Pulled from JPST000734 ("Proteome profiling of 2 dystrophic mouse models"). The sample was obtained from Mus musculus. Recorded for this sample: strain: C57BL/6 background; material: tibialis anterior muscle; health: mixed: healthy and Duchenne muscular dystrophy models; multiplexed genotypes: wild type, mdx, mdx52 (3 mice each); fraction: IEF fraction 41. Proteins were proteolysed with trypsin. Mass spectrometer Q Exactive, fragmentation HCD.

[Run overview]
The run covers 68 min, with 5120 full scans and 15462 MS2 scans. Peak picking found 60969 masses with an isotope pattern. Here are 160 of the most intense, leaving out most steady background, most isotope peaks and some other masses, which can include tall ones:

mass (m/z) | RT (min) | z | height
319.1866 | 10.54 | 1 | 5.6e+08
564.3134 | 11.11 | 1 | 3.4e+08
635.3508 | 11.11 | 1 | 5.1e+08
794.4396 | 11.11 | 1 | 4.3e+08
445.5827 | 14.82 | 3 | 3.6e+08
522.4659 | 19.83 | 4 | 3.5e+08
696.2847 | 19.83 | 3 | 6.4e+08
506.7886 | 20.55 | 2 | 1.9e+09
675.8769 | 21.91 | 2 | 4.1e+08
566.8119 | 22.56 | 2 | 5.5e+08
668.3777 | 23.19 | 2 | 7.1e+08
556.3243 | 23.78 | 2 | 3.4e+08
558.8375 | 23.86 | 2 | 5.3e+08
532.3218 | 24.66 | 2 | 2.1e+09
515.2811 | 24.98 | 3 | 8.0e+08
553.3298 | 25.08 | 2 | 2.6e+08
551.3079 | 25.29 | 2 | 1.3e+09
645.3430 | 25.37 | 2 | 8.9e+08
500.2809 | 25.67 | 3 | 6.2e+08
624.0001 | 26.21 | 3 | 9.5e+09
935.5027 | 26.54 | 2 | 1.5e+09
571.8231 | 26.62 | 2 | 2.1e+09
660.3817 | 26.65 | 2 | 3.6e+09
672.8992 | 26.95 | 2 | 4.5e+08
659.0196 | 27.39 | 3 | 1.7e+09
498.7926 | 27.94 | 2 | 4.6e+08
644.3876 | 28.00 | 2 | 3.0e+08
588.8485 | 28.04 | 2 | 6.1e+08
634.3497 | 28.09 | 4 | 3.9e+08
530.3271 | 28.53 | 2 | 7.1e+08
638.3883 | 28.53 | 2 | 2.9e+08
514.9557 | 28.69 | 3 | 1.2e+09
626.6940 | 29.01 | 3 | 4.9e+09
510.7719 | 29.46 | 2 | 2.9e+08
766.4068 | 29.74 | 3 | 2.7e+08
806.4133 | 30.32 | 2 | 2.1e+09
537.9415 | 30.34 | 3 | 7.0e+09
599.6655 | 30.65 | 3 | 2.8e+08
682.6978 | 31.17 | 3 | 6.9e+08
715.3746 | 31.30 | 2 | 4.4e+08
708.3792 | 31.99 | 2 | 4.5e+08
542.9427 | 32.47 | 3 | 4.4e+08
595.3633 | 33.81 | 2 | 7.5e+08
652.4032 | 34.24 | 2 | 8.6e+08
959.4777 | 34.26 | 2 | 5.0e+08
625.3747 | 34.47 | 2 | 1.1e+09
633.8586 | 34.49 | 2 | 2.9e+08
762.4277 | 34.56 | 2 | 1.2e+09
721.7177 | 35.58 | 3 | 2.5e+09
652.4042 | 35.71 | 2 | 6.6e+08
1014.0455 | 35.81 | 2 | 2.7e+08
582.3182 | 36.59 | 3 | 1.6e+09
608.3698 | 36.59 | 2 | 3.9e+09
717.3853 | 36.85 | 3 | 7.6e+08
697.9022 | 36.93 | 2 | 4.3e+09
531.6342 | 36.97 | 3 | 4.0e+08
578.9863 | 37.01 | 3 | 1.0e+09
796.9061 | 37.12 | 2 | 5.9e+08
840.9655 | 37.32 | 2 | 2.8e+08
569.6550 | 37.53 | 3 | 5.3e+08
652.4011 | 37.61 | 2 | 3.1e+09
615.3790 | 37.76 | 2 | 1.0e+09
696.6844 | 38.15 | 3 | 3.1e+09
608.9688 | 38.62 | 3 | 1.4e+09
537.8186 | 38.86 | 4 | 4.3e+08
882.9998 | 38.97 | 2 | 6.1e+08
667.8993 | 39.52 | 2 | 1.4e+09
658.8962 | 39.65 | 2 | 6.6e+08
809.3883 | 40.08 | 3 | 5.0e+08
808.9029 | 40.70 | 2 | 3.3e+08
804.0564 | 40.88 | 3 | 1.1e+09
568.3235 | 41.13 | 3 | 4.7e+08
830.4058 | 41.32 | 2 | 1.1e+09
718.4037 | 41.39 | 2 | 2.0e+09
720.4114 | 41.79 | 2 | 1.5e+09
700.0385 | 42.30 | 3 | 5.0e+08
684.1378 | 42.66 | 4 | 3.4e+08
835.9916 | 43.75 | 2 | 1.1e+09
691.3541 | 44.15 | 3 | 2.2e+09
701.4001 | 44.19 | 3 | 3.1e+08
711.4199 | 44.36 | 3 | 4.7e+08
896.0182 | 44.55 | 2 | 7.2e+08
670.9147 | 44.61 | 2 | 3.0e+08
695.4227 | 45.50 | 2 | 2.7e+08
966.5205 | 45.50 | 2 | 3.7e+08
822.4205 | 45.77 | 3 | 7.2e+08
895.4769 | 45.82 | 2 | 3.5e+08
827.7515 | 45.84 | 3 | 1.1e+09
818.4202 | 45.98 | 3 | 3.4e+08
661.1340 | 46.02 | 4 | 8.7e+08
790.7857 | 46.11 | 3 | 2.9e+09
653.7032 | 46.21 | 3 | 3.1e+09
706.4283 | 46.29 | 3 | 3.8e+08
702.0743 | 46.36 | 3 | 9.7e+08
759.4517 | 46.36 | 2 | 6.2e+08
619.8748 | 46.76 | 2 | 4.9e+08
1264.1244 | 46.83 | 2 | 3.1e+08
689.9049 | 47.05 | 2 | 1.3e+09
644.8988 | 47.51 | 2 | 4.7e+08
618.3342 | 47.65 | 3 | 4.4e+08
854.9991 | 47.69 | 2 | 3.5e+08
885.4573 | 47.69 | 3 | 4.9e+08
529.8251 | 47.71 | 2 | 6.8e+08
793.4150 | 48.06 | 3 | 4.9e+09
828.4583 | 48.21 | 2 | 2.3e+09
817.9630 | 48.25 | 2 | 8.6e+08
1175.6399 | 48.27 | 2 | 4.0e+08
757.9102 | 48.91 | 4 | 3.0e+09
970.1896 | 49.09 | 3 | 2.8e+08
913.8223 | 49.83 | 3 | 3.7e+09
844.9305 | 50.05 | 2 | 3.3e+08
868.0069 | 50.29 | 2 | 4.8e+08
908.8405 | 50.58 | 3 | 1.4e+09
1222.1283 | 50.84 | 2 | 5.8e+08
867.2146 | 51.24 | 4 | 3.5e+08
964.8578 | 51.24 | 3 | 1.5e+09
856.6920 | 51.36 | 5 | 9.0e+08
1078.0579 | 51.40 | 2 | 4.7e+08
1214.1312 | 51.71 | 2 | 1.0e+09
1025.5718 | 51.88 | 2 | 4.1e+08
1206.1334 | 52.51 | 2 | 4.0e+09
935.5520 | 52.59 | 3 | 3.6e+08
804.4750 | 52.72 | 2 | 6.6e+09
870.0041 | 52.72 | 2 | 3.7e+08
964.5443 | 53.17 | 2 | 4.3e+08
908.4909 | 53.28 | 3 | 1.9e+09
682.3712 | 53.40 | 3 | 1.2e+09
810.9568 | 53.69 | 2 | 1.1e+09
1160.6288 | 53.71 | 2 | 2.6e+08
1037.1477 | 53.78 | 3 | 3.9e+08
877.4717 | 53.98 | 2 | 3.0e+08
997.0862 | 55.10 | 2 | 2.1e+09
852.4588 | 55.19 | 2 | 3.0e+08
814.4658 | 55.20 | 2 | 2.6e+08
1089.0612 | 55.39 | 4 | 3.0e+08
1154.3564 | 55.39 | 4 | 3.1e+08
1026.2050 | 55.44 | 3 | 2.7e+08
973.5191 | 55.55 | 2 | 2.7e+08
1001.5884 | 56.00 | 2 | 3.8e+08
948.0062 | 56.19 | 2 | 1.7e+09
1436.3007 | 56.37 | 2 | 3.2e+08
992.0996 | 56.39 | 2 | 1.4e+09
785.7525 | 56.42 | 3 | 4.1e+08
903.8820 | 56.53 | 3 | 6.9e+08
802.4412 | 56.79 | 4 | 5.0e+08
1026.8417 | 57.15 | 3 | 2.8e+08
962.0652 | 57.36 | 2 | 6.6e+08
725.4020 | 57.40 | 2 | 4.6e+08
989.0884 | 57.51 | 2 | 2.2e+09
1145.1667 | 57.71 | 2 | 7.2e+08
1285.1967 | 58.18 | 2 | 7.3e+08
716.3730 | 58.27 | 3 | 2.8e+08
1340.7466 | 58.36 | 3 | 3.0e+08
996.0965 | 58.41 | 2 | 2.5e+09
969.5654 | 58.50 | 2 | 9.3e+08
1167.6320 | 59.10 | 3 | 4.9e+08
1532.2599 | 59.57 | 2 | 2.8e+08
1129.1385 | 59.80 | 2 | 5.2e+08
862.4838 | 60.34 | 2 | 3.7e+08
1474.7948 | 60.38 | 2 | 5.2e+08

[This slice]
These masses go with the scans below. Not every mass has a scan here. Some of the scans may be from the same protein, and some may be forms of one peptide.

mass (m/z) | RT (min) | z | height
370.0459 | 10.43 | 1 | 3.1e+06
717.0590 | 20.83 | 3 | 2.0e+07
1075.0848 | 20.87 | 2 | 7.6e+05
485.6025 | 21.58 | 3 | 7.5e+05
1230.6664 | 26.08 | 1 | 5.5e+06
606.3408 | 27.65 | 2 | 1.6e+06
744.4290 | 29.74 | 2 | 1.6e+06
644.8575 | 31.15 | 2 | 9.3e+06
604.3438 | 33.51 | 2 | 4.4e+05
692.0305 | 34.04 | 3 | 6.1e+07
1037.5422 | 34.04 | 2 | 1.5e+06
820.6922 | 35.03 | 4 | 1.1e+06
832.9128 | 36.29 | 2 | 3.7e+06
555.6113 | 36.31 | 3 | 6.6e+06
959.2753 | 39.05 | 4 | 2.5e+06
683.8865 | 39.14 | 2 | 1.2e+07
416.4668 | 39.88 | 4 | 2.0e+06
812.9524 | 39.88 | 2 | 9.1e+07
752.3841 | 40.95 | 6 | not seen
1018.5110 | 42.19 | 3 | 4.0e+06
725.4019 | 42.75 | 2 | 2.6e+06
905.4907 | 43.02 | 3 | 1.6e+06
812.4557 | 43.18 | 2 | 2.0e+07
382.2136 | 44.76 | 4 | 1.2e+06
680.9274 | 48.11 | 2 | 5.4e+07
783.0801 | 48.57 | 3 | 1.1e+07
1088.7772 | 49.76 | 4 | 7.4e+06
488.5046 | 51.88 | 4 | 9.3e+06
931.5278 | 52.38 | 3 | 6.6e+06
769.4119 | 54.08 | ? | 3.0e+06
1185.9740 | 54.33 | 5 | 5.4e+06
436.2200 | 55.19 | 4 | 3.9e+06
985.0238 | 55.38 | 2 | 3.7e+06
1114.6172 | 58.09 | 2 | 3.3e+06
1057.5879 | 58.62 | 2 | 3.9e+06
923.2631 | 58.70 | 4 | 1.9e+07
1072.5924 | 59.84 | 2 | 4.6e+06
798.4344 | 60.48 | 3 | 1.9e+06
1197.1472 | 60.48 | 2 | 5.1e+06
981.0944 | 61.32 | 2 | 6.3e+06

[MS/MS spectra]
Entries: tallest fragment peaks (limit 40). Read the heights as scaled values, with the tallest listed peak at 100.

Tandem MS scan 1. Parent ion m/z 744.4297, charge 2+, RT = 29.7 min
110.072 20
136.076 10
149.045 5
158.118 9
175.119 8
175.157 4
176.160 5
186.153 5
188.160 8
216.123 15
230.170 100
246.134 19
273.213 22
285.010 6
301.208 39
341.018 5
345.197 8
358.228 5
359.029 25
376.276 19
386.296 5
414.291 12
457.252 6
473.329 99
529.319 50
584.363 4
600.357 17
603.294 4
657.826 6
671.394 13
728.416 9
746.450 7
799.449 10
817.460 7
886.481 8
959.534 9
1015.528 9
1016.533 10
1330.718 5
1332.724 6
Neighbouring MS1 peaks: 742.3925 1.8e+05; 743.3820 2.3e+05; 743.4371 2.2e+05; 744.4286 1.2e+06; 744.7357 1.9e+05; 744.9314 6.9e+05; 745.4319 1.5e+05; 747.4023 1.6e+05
Sequence: (tmt)-AIN(deam)AAGASEPK(tmt)
Chance of being right: 0.99
Peak annotations:
cleaved tag	230.170
y2	473.329
b3	529.319
b1	301.208
a1	273.213
y1	376.276
b4	600.357
b5	671.394
b2	414.291
b7	799.449
b9 13C	1016.533
y8	959.534
b9	1015.528
b6	728.416
b8	886.481
y6	817.460
a2	386.296
y3-H2O	584.363

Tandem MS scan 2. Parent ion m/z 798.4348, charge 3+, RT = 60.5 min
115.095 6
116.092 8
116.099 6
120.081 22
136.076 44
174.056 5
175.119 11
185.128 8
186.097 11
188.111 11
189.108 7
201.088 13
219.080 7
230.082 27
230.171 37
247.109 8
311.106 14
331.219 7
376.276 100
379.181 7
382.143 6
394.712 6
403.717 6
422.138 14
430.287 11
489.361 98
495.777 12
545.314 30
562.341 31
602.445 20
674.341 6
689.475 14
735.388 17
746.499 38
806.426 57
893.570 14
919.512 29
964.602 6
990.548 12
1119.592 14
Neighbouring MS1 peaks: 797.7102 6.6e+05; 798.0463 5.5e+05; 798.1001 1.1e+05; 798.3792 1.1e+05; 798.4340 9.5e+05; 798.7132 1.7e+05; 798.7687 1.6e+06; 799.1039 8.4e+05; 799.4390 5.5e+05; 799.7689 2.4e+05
Sequence: (tmt)-TVDW(kyn)ALAEYM(ox)AFGSLLK(tmt)
Chance of being right: 0.90
Peak annotations:
y1	376.276
y2	489.361
b5	806.426
imm Y	136.076
y5	746.499
cleaved tag	230.171
b3	545.314
b6	919.512
imm F	120.081
y3	602.445
b4	735.388
y6	893.570
b8	1119.592
y4	689.475
internal YM(ox)	311.106
internal AE	201.088
b7	990.548
b2	430.287
internal AL	185.128
internal M(ox)A	219.080
b1	331.219
internal YM(ox)A	382.143
y7	964.602

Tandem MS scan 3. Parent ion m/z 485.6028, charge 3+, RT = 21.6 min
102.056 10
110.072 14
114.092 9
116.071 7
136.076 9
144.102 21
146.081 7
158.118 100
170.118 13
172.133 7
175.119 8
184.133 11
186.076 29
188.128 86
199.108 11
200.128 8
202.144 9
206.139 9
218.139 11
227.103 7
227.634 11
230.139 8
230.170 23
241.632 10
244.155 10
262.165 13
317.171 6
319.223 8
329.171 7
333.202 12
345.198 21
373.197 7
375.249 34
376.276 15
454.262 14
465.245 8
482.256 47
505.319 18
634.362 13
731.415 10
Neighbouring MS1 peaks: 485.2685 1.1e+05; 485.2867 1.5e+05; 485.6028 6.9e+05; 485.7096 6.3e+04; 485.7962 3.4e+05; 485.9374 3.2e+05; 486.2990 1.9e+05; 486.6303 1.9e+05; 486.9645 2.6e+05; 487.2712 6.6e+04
Sequence: (tmt)-DHLEPEEK(tmt)
Chance of being right: 0.99
Peak annotations:
b2	482.256
cleaved tag	230.170
b1	345.198
y2	505.319
y1	376.276
a2	454.262
imm H	110.072
y3	634.362
y2-H2O++	244.155
b2++	241.632
imm E	102.056
y4	731.415

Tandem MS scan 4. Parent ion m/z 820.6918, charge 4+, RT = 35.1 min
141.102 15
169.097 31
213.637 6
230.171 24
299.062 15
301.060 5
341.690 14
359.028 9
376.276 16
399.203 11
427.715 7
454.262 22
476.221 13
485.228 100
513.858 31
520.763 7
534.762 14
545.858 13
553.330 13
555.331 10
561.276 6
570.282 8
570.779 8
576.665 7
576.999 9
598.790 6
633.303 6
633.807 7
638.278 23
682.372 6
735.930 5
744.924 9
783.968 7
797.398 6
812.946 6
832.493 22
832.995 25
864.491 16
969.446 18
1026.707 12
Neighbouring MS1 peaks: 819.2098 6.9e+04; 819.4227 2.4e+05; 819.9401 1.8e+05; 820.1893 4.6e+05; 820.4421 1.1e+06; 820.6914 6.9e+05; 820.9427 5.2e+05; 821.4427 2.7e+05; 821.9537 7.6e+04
Sequence: (tmt)-SHVEDGDVAGSPAVPPAEQDPM(ox)K(tmt)LK(tmt) as its M+2 isotope
Chance of being right: 0.90
Alternative assignments: (tmt)-SHVEDGDVAGSPAVPPAEQDP(ox)MK(tmt)LK(tmt) as its M+2 isotope - 0.05
The peaks do not settle the modification site.
Peak annotations for the first candidate:
b7++	485.228
internal PA	169.097
y5-CH4SO++	513.858
y11-CH4SO++ 13C	832.995
cleaved tag	230.171
internal PPAEQD	638.278
y11-CH4SO++	832.493
b2	454.262
b7	969.446
y11++	864.491
y1	376.276
internal PA-CO	141.102
b4++	341.690
b8++	534.762
b3	553.330
y5++	545.858
b7-H2O++	476.221
y5-CH4SO	1026.707
b5++	399.203
y11+++ 13C	576.999
b9++ 13C	570.779
b9++	570.282
b6++	427.715
y11+++	576.665
b11-H2O++ 13C	633.807
b4	682.372
b10++	598.790
b9-H2O++	561.276
b11-H2O++	633.303
b5	797.398

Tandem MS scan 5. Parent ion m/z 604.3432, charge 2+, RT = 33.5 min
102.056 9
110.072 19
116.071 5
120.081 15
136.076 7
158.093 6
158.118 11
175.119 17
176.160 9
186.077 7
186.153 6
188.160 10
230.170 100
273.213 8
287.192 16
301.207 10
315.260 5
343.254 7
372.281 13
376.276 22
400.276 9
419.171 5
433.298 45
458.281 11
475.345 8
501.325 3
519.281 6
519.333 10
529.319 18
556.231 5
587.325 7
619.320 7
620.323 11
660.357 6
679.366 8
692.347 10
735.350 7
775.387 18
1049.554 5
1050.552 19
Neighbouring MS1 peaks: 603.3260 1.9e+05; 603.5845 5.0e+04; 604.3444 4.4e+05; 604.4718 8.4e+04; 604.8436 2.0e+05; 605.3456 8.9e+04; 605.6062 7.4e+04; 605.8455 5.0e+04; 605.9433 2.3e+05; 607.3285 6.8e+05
Sequence: (tmt)-GIEMDGK(tmt)
Chance of being right: 0.99
Peak annotations:
cleaved tag	230.170
y2	433.298
y1	376.276
b3	529.319
b5	775.387
b1	287.192
a2	372.281
b2	400.276
imm E	102.056
y4	679.366
b4	660.357
a3	501.325

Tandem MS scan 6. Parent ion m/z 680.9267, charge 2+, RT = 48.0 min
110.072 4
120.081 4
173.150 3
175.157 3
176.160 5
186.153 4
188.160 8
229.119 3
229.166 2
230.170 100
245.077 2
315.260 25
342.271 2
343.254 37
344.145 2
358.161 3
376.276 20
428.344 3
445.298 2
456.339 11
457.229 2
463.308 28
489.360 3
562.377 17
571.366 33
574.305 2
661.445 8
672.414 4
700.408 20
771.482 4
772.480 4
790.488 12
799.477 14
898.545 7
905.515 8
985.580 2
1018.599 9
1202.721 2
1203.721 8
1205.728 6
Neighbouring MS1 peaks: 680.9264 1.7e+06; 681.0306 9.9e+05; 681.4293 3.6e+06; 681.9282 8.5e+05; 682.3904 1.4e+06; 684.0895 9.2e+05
Sequence: (tmt)-IIDEVVSK(tmt)
Chance of being right: 0.99
Peak annotations:
cleaved tag	230.170
b1	343.254
b3	571.366
y2	463.308
a1	315.260
b4	700.408
y1	376.276
y3	562.377
b5	799.477
y5	790.488
b2	456.339
y7	1018.599
y4	661.445
y6	905.515
b6	898.545
parent-NH3++	672.414
y5-H2O	772.480
a5	771.482
a2	428.344
internal ID	229.119
internal IDE	358.161
internal DE	245.077
b7	985.580
y2-H2O	445.298
internal DEV	344.145
internal IDEV	457.229

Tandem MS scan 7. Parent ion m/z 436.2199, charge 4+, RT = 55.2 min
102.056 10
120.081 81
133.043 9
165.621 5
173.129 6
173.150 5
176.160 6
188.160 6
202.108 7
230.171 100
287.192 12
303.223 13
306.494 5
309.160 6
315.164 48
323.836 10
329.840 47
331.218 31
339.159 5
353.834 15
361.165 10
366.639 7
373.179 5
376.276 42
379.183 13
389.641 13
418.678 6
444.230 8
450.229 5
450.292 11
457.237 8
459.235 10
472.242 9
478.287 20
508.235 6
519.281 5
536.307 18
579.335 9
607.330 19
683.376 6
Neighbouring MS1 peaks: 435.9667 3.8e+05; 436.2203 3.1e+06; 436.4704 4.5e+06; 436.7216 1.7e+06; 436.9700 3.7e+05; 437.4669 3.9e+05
Sequence: (tmt)-TFESLVDFC(cam)K(tmt), carrying a calcium ion in place of two protons (+37.947 Da) at an undetermined site
Chance of being right: 0.90
Peak annotations:
cleaved tag	230.171
imm F	120.081
y1	376.276
b1	331.218
b2	478.287
b3	607.330
y2	536.307
a1	303.223
a2	450.292
imm E	102.056
a3	579.335
imm C(cam)	133.043
y4++	418.678
y3	683.376
y2-NH3	519.281

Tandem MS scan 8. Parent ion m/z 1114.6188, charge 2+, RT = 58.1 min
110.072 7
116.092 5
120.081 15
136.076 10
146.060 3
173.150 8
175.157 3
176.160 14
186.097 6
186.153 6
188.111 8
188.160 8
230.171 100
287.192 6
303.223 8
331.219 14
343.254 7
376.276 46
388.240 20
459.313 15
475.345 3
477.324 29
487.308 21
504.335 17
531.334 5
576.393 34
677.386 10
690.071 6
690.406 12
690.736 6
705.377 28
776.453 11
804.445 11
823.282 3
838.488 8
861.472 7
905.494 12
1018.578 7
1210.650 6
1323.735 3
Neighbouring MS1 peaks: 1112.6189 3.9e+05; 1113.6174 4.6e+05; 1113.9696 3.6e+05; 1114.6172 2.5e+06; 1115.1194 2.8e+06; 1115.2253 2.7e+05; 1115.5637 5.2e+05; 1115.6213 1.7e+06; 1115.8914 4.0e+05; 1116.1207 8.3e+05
Sequence: (tmt)-TGVW(diox)VTLGSEVFDVTK(tmt)
Chance of being right: 0.90
Peak annotations:
cleaved tag	230.171
y1	376.276
y3	576.393
y2	477.324
b4	705.377
b3	487.308
b2	388.240
imm F	120.081
a3	459.313
b1	331.219
b6	905.494
a5	776.453
b5	804.445
a4	677.386
a1	303.223
y5	838.488
b7	1018.578
y9	1210.650
y10	1323.735

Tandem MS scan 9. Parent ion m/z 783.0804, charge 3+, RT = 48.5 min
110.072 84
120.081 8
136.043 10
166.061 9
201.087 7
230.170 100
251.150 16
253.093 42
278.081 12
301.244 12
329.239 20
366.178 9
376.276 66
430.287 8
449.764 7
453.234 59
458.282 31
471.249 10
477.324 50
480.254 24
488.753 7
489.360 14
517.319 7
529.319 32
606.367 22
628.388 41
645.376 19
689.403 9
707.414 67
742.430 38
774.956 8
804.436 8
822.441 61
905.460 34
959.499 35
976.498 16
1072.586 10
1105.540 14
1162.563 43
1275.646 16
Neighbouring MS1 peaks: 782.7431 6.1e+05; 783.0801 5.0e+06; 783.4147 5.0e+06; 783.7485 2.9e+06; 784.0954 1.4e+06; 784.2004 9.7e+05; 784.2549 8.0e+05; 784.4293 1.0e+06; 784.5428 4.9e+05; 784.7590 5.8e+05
Sequence: (tmt)-VEAVNM(diox)AEGIIHDTETK(tmt)
Chance of being right: 0.90
Peak annotations:
cleaved tag	230.170
imm H	110.072
y4	707.414
y1	376.276
y5	822.441
y2	477.324
b9	1162.563
internal HD	253.093
b4	628.388
b5	742.430
y6	959.499
b6	905.460
b3	529.319
b2	458.282
y6++	480.254
y3	606.367
b1	329.239
b7	976.498
internal IH	251.150
b10	1275.646
b8	1105.540
internal NM(diox)	278.081
a1	301.244
y7	1072.586
y6-H2O++	471.249
y4-H2O	689.403
internal IHD	366.178
a2	430.287
y5-H2O	804.436
internal EA	201.087

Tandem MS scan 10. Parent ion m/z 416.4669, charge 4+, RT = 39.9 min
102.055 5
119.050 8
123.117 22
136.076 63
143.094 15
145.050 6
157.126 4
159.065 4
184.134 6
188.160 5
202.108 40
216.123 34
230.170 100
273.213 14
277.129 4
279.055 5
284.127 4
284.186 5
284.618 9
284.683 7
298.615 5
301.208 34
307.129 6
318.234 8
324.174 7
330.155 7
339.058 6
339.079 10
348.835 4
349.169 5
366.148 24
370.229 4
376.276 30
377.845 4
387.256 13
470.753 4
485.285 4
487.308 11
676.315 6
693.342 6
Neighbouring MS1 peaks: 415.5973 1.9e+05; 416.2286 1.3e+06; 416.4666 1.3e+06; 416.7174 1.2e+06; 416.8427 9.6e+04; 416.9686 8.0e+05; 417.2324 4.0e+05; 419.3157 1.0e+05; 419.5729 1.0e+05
Sequence: (tmt)-ANYDVLESQK(tmt) with a calcium ion in place of two protons (+37.947 Da); the site is not settled
Chance of being right: 0.40
Alternative assignments: other - 0.60
Peak annotations:
cleaved tag	230.170
imm Y	136.076
b1	301.208
y1	376.276
a1	273.213
a2	387.256
y2-NH3	487.308
b4-NH3	676.315
b4	693.342

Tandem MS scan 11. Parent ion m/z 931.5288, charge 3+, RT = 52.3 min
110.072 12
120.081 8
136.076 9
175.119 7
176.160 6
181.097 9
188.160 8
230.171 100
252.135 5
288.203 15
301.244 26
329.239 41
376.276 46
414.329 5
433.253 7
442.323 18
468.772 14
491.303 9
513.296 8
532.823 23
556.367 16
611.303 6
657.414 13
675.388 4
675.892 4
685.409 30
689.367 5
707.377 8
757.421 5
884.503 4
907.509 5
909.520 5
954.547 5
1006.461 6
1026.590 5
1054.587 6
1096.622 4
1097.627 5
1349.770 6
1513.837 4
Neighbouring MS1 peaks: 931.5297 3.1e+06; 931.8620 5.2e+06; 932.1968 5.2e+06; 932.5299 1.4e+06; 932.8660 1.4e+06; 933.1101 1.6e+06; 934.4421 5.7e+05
Sequence: (tmt)-VINEPTAAALAYGLDK(tmt)SEDK(tmt)
Chance of being right: 0.99
Peak annotations:
cleaved tag	230.171
y1	376.276
b1	329.239
b4	685.409
a1	301.244
y5++	532.823
b2	442.323
b3	556.367
a4	657.414
imm Y	136.076
y2	491.303
y4	707.377
y16++	1054.587
y8	1349.770
b7	954.547
a2	414.329
b9 13C	1097.627
y4-H2O	689.367
b9	1096.622
y8++ 13C	675.892
y8++	675.388
y12++	884.503

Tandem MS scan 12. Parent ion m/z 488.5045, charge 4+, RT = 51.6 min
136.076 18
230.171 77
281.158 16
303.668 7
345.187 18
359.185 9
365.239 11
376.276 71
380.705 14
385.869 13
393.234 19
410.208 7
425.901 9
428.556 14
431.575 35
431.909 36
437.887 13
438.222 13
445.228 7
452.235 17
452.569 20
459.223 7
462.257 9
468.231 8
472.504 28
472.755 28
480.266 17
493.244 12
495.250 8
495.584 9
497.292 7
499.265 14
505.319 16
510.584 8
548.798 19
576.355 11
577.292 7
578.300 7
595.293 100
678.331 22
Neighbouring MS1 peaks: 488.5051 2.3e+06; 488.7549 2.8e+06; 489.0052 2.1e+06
Sequence: none found

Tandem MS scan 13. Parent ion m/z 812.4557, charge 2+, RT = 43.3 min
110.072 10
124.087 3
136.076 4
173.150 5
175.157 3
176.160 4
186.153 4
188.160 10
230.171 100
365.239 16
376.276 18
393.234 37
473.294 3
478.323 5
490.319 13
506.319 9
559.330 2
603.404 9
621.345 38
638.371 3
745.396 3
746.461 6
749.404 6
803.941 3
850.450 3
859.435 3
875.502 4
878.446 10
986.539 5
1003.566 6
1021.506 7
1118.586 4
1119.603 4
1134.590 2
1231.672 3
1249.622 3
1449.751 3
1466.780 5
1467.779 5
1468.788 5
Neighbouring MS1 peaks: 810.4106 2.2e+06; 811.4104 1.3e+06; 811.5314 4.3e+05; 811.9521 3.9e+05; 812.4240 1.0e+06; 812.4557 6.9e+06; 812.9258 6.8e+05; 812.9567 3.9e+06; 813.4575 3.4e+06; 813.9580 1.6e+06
Sequence: (tmt)-YIDQEE(me)LNK(tmt)
Chance of being right: 0.90
Peak annotations:
cleaved tag	230.171
b3	621.345
b1	393.234
y1	376.276
a1	365.239
y2	490.319
b5	878.446
b2	506.319
y3	603.404
b6	1021.506
y6	1003.566
b4	749.404
y4	746.461
y6-NH3	986.539
a2	478.323
imm Y	136.076
y7	1118.586
y5	875.502
y8	1231.672
a5	850.450
parent-NH3++	803.941
y2-NH3	473.294
b7	1134.590

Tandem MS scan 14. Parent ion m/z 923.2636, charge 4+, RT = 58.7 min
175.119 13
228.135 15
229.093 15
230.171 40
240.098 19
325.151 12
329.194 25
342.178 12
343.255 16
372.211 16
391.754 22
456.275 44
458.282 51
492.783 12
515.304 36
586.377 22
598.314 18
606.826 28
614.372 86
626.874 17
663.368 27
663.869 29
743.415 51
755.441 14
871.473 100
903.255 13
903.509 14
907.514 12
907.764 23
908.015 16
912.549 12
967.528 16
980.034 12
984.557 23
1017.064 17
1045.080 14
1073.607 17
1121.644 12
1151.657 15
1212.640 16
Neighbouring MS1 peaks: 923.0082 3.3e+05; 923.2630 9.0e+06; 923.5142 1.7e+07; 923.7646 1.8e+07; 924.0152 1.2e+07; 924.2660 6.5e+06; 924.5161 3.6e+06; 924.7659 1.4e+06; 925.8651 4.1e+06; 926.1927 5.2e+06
Sequence: (tmt)-IDGVEQLNNILVIGM(ox)TNRPDLIDEALLRPGR
Chance of being right: 0.90
Peak annotations:
b6	871.473
b4	614.372
b2	458.282
b5	743.415
y8++	456.275
cleaved tag	230.171
b3	515.304
y3	329.194
b7	984.557
a4	586.377
y7++	391.754
y11++	626.874
b9	1212.640
b7-NH3	967.528
b1	343.255
internal LN	228.135
internal NN	229.093
y1	175.119
y10-H2O	1121.644
internal LNN	342.178

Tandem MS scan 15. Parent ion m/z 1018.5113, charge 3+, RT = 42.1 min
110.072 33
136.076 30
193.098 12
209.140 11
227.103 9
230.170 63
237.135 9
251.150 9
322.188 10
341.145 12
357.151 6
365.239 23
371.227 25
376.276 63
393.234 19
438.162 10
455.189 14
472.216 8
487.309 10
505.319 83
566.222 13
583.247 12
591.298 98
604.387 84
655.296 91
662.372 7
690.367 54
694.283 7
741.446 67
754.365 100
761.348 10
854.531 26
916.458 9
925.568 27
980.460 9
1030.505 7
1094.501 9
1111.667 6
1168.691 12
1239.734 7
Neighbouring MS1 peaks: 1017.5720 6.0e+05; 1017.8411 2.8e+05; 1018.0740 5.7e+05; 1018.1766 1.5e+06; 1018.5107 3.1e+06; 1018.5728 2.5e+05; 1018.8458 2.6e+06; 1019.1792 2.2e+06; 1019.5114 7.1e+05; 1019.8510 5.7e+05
Sequence: (tmt)-YM(ox)DVPENNQQGYEAGSVALHVEK(tmt) as its M+1 isotope
Chance of being right: 0.99
Peak annotations:
b4	754.365
b3-CH4SO	591.298
b3	655.296
y3	604.387
y2	505.319
y4	741.446
y1	376.276
cleaved tag	230.170
b4-CH4SO	690.367
imm H	110.072
imm Y	136.076
y6	925.568
y5	854.531
y4++	371.227
a1	365.239
b1	393.234
internal PENN	455.189
internal PEN	341.145
y9	1168.691
internal PENNQ	583.247
internal HV-CO	209.140
internal ALH	322.188
y2-H2O	487.309
b6	980.460
internal PE	227.103
internal HV	237.135
internal LH	251.150
b6-CH4SO	916.458
b7	1094.501
b7-CH4SO	1030.505
y10	1239.734
internal NNQ	357.151
y8	1111.667

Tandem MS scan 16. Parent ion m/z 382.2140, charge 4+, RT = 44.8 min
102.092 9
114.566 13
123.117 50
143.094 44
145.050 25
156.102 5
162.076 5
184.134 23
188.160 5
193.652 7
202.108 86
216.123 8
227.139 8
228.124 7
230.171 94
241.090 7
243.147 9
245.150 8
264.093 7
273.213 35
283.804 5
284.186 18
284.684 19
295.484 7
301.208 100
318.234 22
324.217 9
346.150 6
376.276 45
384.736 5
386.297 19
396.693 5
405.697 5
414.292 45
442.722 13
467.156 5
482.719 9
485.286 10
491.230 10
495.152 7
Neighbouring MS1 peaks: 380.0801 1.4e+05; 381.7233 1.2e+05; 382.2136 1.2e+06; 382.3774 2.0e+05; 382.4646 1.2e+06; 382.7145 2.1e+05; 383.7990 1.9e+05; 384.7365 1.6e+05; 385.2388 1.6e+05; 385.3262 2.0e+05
Sequence: (tmt)-AILDGNGLEK(tmt) plus a calcium ion in place of two protons (+37.947 Da), site not determined
Chance of being right: 0.40
Alternative assignments: other - 0.60
Peak annotations:
b1	301.208
cleaved tag	230.171
y1	376.276
b2	414.292
a1	273.213
a2	386.297
y6++	442.722
y7-H2O++	491.230
y5-NH3++	405.697

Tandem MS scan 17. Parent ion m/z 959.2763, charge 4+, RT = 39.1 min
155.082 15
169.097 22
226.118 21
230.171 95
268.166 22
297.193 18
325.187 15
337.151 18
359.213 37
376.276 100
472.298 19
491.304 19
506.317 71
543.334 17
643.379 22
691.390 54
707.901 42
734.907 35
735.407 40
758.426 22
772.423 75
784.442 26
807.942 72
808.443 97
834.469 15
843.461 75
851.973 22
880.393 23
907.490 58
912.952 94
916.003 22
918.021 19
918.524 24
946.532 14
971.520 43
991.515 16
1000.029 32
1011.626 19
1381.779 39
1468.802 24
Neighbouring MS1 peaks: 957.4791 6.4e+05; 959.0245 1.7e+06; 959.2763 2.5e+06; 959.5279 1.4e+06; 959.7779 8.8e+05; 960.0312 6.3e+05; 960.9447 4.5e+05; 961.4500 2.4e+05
Sequence: (tmt)-ELAQK(tmt)QEEEAAQQGPAVVSPASDYK(tmt)DK(tmt) as its M+1 isotope
Chance of being right: 0.99
Peak annotations:
y1	376.276
b10++ 13C	808.443
cleaved tag	230.171
b11++	843.461
b9++	772.423
b10++	807.942
y4++	506.317
b12++	907.490
y8++	691.390
b13++	971.520
b8++	707.901
y9++ 13C	735.407
y8	1381.779
b1	359.213
y9++	734.907
b14++	1000.029
y10++	784.442
y9	1468.802
y13++ 13C	918.524
b7++	643.379
internal PA	169.097
internal PAV	268.166
internal GPA	226.118
y2	491.304
y4	1011.626
b2	472.298
y13++	918.021
b3	543.334
b14-NH3++	991.515
internal GPAV	325.187
internal GP	155.082
y14++	946.532

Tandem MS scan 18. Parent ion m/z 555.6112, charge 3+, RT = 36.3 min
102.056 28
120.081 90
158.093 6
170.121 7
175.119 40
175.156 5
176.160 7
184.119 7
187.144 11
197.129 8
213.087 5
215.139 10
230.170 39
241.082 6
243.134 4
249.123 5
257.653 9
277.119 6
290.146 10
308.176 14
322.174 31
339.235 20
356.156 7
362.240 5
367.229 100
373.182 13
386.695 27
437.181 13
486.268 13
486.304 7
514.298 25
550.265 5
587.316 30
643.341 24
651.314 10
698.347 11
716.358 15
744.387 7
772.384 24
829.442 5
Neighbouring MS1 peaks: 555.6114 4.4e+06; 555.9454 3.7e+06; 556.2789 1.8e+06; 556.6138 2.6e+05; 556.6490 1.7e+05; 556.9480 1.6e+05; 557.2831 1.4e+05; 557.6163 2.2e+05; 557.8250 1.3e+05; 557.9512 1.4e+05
Sequence: (tmt)-HFEELETIM(ox)DR
Chance of being right: 0.99
Peak annotations:
b1	367.229
imm F	120.081
y1	175.119
cleaved tag	230.170
b3++	322.174
y5-CH4SO	587.316
imm E	102.056
b4++	386.695
b2	514.298
b3	643.341
b4	772.384
a1	339.235
y6-CH4SO	716.358
y4-CH4SO	486.268
y3	437.181
y3-CH4SO	373.182
internal TI-CO	187.144
y5	651.314
internal TI	215.139
y2	290.146
b2++	257.653
internal TI-H2O	197.129
a2	486.304
a4	744.387
b1++	184.119
internal FE	277.119
y1-NH3	158.093
y7-CH4SO	829.442
y4	550.265
internal FE-CO	249.123
internal EL	243.134

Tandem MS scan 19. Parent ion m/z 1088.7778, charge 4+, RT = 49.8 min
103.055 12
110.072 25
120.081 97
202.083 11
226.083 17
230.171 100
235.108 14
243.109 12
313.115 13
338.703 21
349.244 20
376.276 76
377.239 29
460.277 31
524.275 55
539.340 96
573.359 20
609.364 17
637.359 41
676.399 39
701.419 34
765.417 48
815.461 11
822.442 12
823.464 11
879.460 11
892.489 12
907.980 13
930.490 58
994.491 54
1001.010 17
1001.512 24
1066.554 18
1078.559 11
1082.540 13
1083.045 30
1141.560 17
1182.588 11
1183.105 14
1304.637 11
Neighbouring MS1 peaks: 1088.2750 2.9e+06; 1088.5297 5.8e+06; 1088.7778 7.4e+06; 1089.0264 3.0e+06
Sequence: (tmt)-FM(ox)IQGGDFSNQNGTGGESIYGEK(tmt)FEDENFHYK(tmt) as its M+3 isotope
Chance of being right: 0.90
Alternative assignments: (tmt)-FM(ox)IQGGDFSNQN(deam)GTGGESIYGEK(tmt)FEDENFHYK(tmt) as its M+2 isotope - 0.05
Either deamidation, or the instrument picked a heavier isotope.
Peak annotations for the first candidate:
cleaved tag	230.171
imm F	120.081
y2	539.340
y1	376.276
b7-CH4SO	930.490
b2	524.275
b7	994.491
b4	765.417
b3	637.359
y3	676.399
b4-CH4SO	701.419
b2-CH4SO	460.277
y13++ 13C	1083.045
b1	377.239
imm H	110.072
y12++ 13C	1001.512
y3++	338.703
a1	349.244
b3-CH4SO	573.359
y6	1066.554
a3	609.364
b8	1141.560
y12++	1001.010
internal FS	235.108
y13++	1082.540
y10++	907.980
internal NQ	243.109
b5	822.442
y4	823.464
b6-CH4SO	815.461
b6	879.460
internal SN	202.083

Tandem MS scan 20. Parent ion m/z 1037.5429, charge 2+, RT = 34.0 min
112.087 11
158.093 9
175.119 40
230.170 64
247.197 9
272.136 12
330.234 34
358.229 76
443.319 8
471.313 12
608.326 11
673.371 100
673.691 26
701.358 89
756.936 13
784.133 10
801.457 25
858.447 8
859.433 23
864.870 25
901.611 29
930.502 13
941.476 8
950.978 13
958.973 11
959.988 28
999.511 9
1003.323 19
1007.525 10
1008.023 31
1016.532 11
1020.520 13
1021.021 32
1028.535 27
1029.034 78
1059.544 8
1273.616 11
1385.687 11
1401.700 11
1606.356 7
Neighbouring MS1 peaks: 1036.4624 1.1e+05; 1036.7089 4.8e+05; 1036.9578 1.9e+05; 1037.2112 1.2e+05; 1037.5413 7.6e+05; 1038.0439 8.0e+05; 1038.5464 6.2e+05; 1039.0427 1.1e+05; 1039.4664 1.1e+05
Sequence: (tmt)-QISDGEREELNLTANR
Chance of being right: 0.99
Peak annotations:
b4	673.371
y12++	701.358
parent-NH3++	1029.034
b1	358.229
cleaved tag	230.170
y1	175.119
a1	330.234
parent-H2O++	1028.535
y7	801.457
b6	859.433
y8	930.502
b2	471.313
y2-NH3	272.136
b9	1273.616
y12	1401.700
imm R-NH3	112.087
y10++	608.326
y1-NH3	158.093
y9	1059.544
a2	443.319
b15-H2O++	941.476

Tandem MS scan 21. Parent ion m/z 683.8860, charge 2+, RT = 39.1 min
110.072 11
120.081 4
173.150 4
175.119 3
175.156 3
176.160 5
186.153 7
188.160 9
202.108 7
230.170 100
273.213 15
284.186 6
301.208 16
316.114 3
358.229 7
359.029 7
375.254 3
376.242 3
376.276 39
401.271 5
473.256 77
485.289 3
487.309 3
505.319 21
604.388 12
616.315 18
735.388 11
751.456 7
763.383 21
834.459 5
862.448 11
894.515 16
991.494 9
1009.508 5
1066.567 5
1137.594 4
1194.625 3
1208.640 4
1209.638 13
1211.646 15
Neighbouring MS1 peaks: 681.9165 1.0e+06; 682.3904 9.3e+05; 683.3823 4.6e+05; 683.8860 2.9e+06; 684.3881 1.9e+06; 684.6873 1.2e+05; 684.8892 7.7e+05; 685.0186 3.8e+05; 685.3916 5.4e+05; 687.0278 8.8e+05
Sequence: (tmt)-AGDE(me)FVEK(tmt)
Chance of being right: 0.90
Peak annotations:
cleaved tag	230.170
b3	473.256
y1	376.276
b5	763.383
y2	505.319
b4	616.315
b1	301.208
y5	894.515
a1	273.213
y3	604.388
b6	862.448
a5	735.388
b7	991.494
y4	751.456
b2	358.229
y7	1066.567
a6	834.459
imm F	120.081
y2-H2O	487.309
internal GDE(me)	316.114

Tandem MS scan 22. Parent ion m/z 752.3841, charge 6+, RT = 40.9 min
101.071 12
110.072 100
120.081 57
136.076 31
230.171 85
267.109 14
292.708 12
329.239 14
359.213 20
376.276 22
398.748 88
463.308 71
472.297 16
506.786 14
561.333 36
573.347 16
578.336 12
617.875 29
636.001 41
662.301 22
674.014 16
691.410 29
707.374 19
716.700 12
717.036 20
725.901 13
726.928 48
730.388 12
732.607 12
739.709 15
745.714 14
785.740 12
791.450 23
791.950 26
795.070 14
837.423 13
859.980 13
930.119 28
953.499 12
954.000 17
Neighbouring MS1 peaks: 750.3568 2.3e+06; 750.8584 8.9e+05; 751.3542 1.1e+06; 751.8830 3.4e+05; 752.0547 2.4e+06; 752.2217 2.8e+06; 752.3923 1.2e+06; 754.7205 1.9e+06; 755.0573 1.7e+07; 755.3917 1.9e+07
Sequence: (tmt)-VVRPDSELGERPPEDN(deam)QSFQYDHEAFLGK(tmt)EDSK(tmt) as its M+2 isotope
Chance of being right: 0.50
Alternative assignments: (tmt)-VVRPDSELGERPPEDNQSFQ(deam)YDHEAFLGK(tmt)EDSK(tmt) as its M+2 isotope - 0.15; (tmt)-VVRPDSELGERPPEDNQ(deam)SFQYDHEAFLGK(tmt)EDSK(tmt) as its M+2 isotope - 0.15; (tmt)-VVRPDSELGERPPEDNQSFQYDHEAFLGK(tmt)EDSK(tmt) as its M+3 isotope - 0.05
Either deamidation, or the instrument picked a heavier isotope.
Peak annotations for the first candidate:
imm H	110.072
b5++	398.748
cleaved tag	230.171
y2	463.308
imm F	120.081
y9++	726.928
b15+++	636.001
y6++	561.333
imm Y	136.076
y8++	691.410
y7++	617.875
y10++ 13C	791.950
y10++	791.450
y1	376.276
b17+++	717.036
y4	707.374
b15++ 13C	954.000
internal HE	267.109
b7++	506.786
b19+++	795.070
b1	329.239
b11-NH3++	725.901
y11++	859.980
b3++	292.708
imm Q	101.071
b15++	953.499
y3	578.336

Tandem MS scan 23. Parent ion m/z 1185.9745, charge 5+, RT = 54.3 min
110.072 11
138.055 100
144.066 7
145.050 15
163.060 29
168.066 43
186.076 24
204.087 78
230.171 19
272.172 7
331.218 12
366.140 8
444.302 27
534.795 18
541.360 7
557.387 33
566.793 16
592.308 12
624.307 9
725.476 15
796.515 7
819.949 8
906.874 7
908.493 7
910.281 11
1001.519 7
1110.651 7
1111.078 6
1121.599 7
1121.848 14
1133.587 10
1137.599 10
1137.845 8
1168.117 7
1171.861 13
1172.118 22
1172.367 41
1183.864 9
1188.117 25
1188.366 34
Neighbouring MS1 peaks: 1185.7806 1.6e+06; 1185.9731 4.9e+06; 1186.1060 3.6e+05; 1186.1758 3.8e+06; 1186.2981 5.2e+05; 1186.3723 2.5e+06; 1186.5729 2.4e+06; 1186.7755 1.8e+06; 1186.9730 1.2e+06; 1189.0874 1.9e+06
Sequence: no reliable match

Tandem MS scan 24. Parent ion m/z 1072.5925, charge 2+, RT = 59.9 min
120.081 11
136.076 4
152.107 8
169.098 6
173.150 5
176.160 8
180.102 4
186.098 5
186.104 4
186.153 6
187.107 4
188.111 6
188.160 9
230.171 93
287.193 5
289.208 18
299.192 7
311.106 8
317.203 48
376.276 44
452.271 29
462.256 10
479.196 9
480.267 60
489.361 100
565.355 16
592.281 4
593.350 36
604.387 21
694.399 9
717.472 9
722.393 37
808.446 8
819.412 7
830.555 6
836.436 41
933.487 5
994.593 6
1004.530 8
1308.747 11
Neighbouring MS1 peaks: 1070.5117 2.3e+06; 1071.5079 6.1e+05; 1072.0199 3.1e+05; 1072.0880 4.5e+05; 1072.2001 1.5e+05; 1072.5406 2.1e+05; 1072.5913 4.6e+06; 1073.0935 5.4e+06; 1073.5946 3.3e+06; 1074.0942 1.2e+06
Sequence: (tmt)-SYLENPAFM(diox)LLDLK(tmt)
Chance of being right: 0.90
Peak annotations:
y2	489.361
cleaved tag	230.171
b2	480.267
b1	317.203
y1	376.276
b5	836.436
b4	722.393
b3	593.350
a2	452.271
y3	604.387
a1	289.208
a3	565.355
y9	1308.747
imm F	120.081
b2-H2O	462.256
y4	717.472
a4	694.399
internal PAFM(diox)	479.196
b7	1004.530
internal FM(diox)	311.106
a5	808.446
b5-NH3	819.412
internal PA	169.098
y5	830.555
b6	933.487
imm Y	136.076
internal PAFM(diox)L	592.281

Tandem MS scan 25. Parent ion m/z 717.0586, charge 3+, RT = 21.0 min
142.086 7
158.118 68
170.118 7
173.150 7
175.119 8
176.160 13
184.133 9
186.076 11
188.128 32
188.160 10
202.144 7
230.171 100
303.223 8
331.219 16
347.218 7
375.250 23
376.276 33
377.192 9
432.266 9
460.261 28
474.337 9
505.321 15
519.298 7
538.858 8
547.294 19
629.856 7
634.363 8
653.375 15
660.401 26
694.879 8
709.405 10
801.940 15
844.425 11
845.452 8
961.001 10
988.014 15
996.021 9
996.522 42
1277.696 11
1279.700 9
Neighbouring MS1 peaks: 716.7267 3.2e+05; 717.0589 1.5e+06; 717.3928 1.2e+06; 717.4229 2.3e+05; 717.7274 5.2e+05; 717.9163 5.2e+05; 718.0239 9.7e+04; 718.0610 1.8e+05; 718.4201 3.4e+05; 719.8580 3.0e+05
Sequence: (tmt)-TESPAEGK(tmt)EQEEK(tmt)
Chance of being right: 0.99
Peak annotations:
cleaved tag	230.171
y1	376.276
b2	460.261
b3	547.294
b1	331.219
y7++	653.375
y10++	801.940
y2	505.321
b6	844.425
a2	432.266
y11++	845.452
y3	634.363
a1	303.223
b8++	629.856
a3	519.298

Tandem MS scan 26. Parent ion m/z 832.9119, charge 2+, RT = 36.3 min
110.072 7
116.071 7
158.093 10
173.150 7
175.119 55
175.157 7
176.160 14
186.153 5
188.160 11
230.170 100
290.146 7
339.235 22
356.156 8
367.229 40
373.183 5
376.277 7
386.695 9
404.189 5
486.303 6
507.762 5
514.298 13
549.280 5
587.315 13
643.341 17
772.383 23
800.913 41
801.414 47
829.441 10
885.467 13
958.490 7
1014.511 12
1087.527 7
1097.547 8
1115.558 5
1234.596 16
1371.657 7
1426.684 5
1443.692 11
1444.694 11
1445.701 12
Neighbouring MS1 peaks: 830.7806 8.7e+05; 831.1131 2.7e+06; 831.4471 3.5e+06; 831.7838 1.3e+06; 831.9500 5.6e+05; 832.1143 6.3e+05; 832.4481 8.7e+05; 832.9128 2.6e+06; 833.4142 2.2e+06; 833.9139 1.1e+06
The same neutral mass as scan 18, at another charge and at about the same time. Shared peaks include that scan's b1, b2, b3, b4, y1 and y2.
Sequence: (tmt)-HFEELETIM(ox)DR
Chance of being right: 0.99
Peak annotations:
cleaved tag	230.170
y1	175.119
parent-CH4SO++ 13C	801.414
parent-CH4SO++	800.913
b1	367.229
b4	772.383
a1	339.235
b3	643.341
y10-CH4SO	1234.596
b2	514.298
b5	885.467
y5-CH4SO	587.315
b6	1014.511
y7-CH4SO	829.441
y1-NH3	158.093
b7-H2O	1097.547
imm H	110.072
y2	290.146
y9-CH4SO	1087.527
y8-CH4SO	958.490
a2	486.303
b7	1115.558
b7-H2O++	549.280
y3-CH4SO	373.183
b6++	507.762

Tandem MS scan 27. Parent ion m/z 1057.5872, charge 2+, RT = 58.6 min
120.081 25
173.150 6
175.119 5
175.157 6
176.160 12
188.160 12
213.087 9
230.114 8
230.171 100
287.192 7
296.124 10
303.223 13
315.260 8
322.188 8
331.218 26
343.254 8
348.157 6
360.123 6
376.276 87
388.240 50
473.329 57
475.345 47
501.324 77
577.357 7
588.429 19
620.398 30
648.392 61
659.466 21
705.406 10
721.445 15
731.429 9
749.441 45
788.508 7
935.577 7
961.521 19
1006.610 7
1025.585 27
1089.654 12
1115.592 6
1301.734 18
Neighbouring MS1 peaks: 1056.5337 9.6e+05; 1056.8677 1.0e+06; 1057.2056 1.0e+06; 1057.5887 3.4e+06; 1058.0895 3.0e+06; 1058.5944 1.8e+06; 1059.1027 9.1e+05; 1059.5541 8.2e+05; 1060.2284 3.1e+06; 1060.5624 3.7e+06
Sequence: (tmt)-TGLFTPDM(ox)AFEAIVK(tmt)
Chance of being right: 0.99
Peak annotations:
cleaved tag	230.171
y1	376.276
b3	501.324
b4	648.392
a3	473.329
b2	388.240
y2	475.345
b5	749.441
a4	620.398
parent-CH4SO++	1025.585
b1	331.218
imm F	120.081
y4	659.466
y3	588.429
b7	961.521
y10-CH4SO	1301.734
a5	721.445
a1	303.223
y8-CH4SO	1089.654
b5-H2O	731.429
internal PD	213.087
y5	788.508
y6	935.577
y7	1006.610
internal AFE	348.157
internal PDM(ox)	360.123
b9-CH4SO	1115.592

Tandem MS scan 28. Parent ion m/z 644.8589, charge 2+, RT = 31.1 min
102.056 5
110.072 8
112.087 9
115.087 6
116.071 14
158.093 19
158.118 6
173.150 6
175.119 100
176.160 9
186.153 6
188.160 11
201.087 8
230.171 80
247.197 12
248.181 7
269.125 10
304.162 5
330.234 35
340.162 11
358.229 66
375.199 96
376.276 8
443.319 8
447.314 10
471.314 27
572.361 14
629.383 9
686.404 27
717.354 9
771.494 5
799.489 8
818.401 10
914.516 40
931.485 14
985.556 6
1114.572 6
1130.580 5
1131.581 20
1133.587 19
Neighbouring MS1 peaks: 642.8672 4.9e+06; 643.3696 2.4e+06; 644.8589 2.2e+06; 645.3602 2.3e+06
Sequence: (tmt)-QLTGGLDAER
Chance of being right: 0.99
Peak annotations:
y1	175.119
y3	375.199
cleaved tag	230.171
b1	358.229
b7	914.516
a1	330.234
b2	471.314
b5	686.404
y1-NH3	158.093
b3	572.361
y9	931.485
y8	818.401
b4	629.383
imm R-NH3	112.087
y7	717.354
b6	799.489
a2	443.319
internal AE	201.087
b8	985.556
a6	771.494
y2	304.162
imm E	102.056

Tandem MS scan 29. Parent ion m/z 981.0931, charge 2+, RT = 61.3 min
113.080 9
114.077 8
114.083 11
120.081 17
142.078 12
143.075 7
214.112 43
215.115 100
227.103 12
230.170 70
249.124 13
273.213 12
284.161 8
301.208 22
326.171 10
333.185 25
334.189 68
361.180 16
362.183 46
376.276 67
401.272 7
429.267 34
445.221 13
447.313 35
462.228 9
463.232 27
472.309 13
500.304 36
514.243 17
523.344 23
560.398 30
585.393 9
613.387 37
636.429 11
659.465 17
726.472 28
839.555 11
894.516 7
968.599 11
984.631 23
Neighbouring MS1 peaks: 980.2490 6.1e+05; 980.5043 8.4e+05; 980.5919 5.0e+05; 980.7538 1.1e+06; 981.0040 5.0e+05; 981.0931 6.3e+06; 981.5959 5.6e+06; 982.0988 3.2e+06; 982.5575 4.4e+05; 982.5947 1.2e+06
Sequence: (tmt)-AQALLLEVEEIFK(tmt)
Chance of being right: 0.99
Peak annotations:
cleaved tag	230.170
y1	376.276
b4	613.387
b3	500.304
b2	429.267
b5	726.472
y2	523.344
b1	301.208
imm F	120.081
a3	472.309
a1	273.213
b7	968.599
y3	636.429
b6	839.555
a4	585.393
y5	894.516
a2	401.272

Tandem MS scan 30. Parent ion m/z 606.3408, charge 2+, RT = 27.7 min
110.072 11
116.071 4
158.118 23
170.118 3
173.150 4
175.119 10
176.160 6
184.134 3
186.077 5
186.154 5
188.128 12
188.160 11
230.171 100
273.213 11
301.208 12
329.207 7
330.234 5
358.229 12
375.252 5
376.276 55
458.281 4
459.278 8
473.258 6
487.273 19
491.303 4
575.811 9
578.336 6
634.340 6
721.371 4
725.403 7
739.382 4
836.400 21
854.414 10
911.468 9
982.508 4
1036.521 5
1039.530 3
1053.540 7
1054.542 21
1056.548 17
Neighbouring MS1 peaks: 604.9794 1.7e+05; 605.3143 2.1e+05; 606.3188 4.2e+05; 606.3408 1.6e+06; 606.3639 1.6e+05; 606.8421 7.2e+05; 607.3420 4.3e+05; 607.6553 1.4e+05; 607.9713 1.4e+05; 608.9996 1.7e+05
Sequence: (tmt)-AGEFSDK(tmt)
Chance of being right: 0.99
Peak annotations:
cleaved tag	230.171
y1	376.276
b6	836.400
b3	487.273
b1	301.208
b2	358.229
a1	273.213
y6	911.468
a3	459.278
y4	725.403
b4	634.340
y3	578.336
a2	330.234
y2	491.303
b5	721.371

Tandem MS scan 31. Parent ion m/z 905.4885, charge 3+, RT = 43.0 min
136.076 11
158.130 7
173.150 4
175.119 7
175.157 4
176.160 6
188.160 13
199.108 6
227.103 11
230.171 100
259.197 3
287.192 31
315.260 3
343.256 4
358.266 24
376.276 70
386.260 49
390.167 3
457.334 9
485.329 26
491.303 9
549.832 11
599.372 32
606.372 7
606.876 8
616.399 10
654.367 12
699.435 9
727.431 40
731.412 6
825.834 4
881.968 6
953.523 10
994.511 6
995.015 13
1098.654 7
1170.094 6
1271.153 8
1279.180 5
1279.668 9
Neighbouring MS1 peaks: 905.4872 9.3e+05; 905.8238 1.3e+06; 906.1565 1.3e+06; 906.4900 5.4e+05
Sequence: (tmt)-GVVNQPEYEEEISK(tmt)YDK(tmt)
Chance of being right: 0.99
Peak annotations:
cleaved tag	230.171
y1	376.276
b2	386.260
b5	727.431
b4	599.372
b1	287.192
b3	485.329
a2	358.266
y12++ 13C	995.015
y3	654.367
y5++	549.832
imm Y	136.076
internal PE	227.103
b7	953.523
a5	699.435
a3	457.334
y2	491.303
y6++ 13C	606.876
y6++	606.372
y5	1098.654
internal PE-CO	199.108
b16++	1170.094
y12++	994.511
a1	259.197
internal PEY	390.167

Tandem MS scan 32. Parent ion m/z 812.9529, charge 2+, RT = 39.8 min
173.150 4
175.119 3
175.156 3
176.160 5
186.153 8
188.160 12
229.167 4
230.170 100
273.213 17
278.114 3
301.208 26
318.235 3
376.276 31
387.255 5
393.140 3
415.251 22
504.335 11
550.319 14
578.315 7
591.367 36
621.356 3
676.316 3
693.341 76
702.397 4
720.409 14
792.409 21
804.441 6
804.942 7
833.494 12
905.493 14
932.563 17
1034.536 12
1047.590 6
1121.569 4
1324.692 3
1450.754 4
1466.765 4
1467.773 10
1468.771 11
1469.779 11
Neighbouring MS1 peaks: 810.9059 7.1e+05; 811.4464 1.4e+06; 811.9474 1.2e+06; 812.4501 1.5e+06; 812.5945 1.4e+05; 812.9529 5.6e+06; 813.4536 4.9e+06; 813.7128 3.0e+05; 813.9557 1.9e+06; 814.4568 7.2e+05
Sequence: (tmt)-ANYDVLESQK(tmt)
Chance of being right: 0.99
Peak annotations:
cleaved tag	230.170
b4	693.341
y3	591.367
y1	376.276
b1	301.208
b2	415.251
b5	792.409
a1	273.213
y6	932.563
y4	720.409
a3	550.319
b6	905.493
y5	833.494
b7	1034.536
y2	504.335
b3	578.315
parent-NH3++ 13C	804.942
y7	1047.590
parent-NH3++	804.441
a2	387.255
y4-H2O	702.397
b8	1121.569
internal NYD	393.140
y9	1324.692
b4-NH3	676.316
internal NY	278.114

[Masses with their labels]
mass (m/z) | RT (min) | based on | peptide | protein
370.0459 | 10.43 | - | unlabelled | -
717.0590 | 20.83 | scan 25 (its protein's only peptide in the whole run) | (tmt)-TESPAEGK(tmt)EQEEK(tmt) | Matr3 (rests on one peptide)
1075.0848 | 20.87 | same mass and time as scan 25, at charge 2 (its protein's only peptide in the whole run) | (tmt)-TESPAEGK(tmt)EQEEK(tmt) | Matr3 (rests on one peptide)
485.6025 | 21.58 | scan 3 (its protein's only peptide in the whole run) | (tmt)-DHLEPEEK(tmt) | Hirip3 (rests on one peptide)
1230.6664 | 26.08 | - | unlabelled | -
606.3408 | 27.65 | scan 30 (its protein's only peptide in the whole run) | (tmt)-AGEFSDK(tmt) | Trim26 (rests on one peptide)
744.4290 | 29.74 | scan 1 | (tmt)-AIN(deam)AAGASEPK(tmt) | Mybpc1
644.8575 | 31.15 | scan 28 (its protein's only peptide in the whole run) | (tmt)-QLTGGLDAER | Eif4g3 (rests on one peptide)
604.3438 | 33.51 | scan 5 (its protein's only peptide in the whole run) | (tmt)-GIEMDGK(tmt) | Slc8a3 (rests on one peptide)
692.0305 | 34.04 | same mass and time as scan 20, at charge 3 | (tmt)-QISDGEREELNLTANR | Bag2
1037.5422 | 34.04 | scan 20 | (tmt)-QISDGEREELNLTANR | Bag2
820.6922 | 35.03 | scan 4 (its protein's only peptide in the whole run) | (tmt)-SHVEDGDVAGSPAVPPAEQDPM(ox)K(tmt)LK(tmt) as its M+2 isotope (site uncertain) | Rrbp1 (rests on one peptide)
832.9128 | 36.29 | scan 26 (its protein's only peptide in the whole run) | (tmt)-HFEELETIM(ox)DR | Smarcc1 (or a close relative) (rests on one peptide)
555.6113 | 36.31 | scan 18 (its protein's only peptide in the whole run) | (tmt)-HFEELETIM(ox)DR | Smarcc1 (or a close relative) (rests on one peptide)
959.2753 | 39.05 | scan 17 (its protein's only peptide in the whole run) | (tmt)-ELAQK(tmt)QEEEAAQQGPAVVSPASDYK(tmt)DK(tmt) as its M+1 isotope | Spag7 (rests on one peptide)
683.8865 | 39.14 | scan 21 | (tmt)-AGDE(me)FVEK(tmt) | Hadh
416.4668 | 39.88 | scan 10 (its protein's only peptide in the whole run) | (tmt)-ANYDVLESQK(tmt) + a calcium ion in place of two protons (+37.947 Da) (site open) (only a guess) | Psmd9, if the peptide is right (rests on one peptide)
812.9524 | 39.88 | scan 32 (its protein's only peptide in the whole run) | (tmt)-ANYDVLESQK(tmt) | Psmd9 (rests on one peptide)
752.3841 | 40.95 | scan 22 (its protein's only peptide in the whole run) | (tmt)-VVRPDSELGERPPEDN(deam)QSFQYDHEAFLGK(tmt)EDSK(tmt) as its M+2 isotope (uncertain) | Rcn1 (rests on one peptide)
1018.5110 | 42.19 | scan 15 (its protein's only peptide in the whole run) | (tmt)-YM(ox)DVPENNQQGYEAGSVALHVEK(tmt) as its M+1 isotope | Dpp9 (rests on one peptide)
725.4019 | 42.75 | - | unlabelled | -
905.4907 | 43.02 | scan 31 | (tmt)-GVVNQPEYEEEISK(tmt)YDK(tmt) | Ogdh
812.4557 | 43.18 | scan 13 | (tmt)-YIDQEE(me)LNK(tmt) | Hsp90ab1 (or a close relative)
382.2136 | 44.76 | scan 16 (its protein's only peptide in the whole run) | (tmt)-AILDGNGLEK(tmt), carrying a calcium ion in place of two protons (+37.947 Da) at an undetermined site (only a guess) | Ptgr2, if the peptide is right (rests on one peptide)
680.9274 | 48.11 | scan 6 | (tmt)-IIDEVVSK(tmt) | Bag2
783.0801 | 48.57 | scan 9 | (tmt)-VEAVNM(diox)AEGIIHDTETK(tmt) | Hspa9
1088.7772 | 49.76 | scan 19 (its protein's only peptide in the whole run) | (tmt)-FM(ox)IQGGDFSNQNGTGGESIYGEK(tmt)FEDENFHYK(tmt) as its M+3 isotope | Ppid (rests on one peptide)
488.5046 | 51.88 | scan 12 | unlabelled | -
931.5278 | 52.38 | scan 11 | (tmt)-VINEPTAAALAYGLDK(tmt)SEDK(tmt) | Hspa9
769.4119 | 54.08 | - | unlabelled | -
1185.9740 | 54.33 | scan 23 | unlabelled | -
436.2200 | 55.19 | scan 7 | (tmt)-TFESLVDFC(cam)K(tmt), carrying a calcium ion in place of two protons (+37.947 Da) at an undetermined site | Hadh
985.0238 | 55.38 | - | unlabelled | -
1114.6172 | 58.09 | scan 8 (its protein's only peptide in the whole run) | (tmt)-TGVW(diox)VTLGSEVFDVTK(tmt) | Suox (rests on one peptide)
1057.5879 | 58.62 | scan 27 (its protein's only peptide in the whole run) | (tmt)-TGLFTPDM(ox)AFEAIVK(tmt) | Dnm2 (rests on one peptide)
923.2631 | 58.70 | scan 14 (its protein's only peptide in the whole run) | (tmt)-IDGVEQLNNILVIGM(ox)TNRPDLIDEALLRPGR | Nsf (rests on one peptide)
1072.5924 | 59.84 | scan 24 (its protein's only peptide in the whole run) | (tmt)-SYLENPAFM(diox)LLDLK(tmt) | Dbt (rests on one peptide)
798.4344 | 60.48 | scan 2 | (tmt)-TVDW(kyn)ALAEYM(ox)AFGSLLK(tmt) | Ogdh
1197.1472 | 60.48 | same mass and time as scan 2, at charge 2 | (tmt)-TVDW(kyn)ALAEYM(ox)AFGSLLK(tmt) | Ogdh
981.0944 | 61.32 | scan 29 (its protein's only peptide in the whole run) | (tmt)-AQALLLEVEEIFK(tmt) | Entpd5 (rests on one peptide)

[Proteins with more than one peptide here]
- Scans 2 and 31: 2 peptides of 2-oxoglutarate dehydrogenase complex component E1 (Ogdh, Q60597). These scans cover residues 548-564 and 650-666 of its 1023 residues.
- Scans 6 and 20: 2 peptides of BAG family molecular chaperone regulator 2 (Bag2, Q91YN9). These scans cover residues 71-86 and 116-123 of its 210 residues.
- Scans 7 and 21: 2 peptides of Hydroxyacyl-coenzyme A dehydrogenase, mitochondrial (Hadh, Q61425). These scans cover residues 88-95 and 193-202 of its 314 residues.
- Scans 9 and 11: 2 peptides of Stress-70 protein, mitochondrial (Hspa9, P38647). These scans cover residues 219-238 and 579-595 of its 679 residues.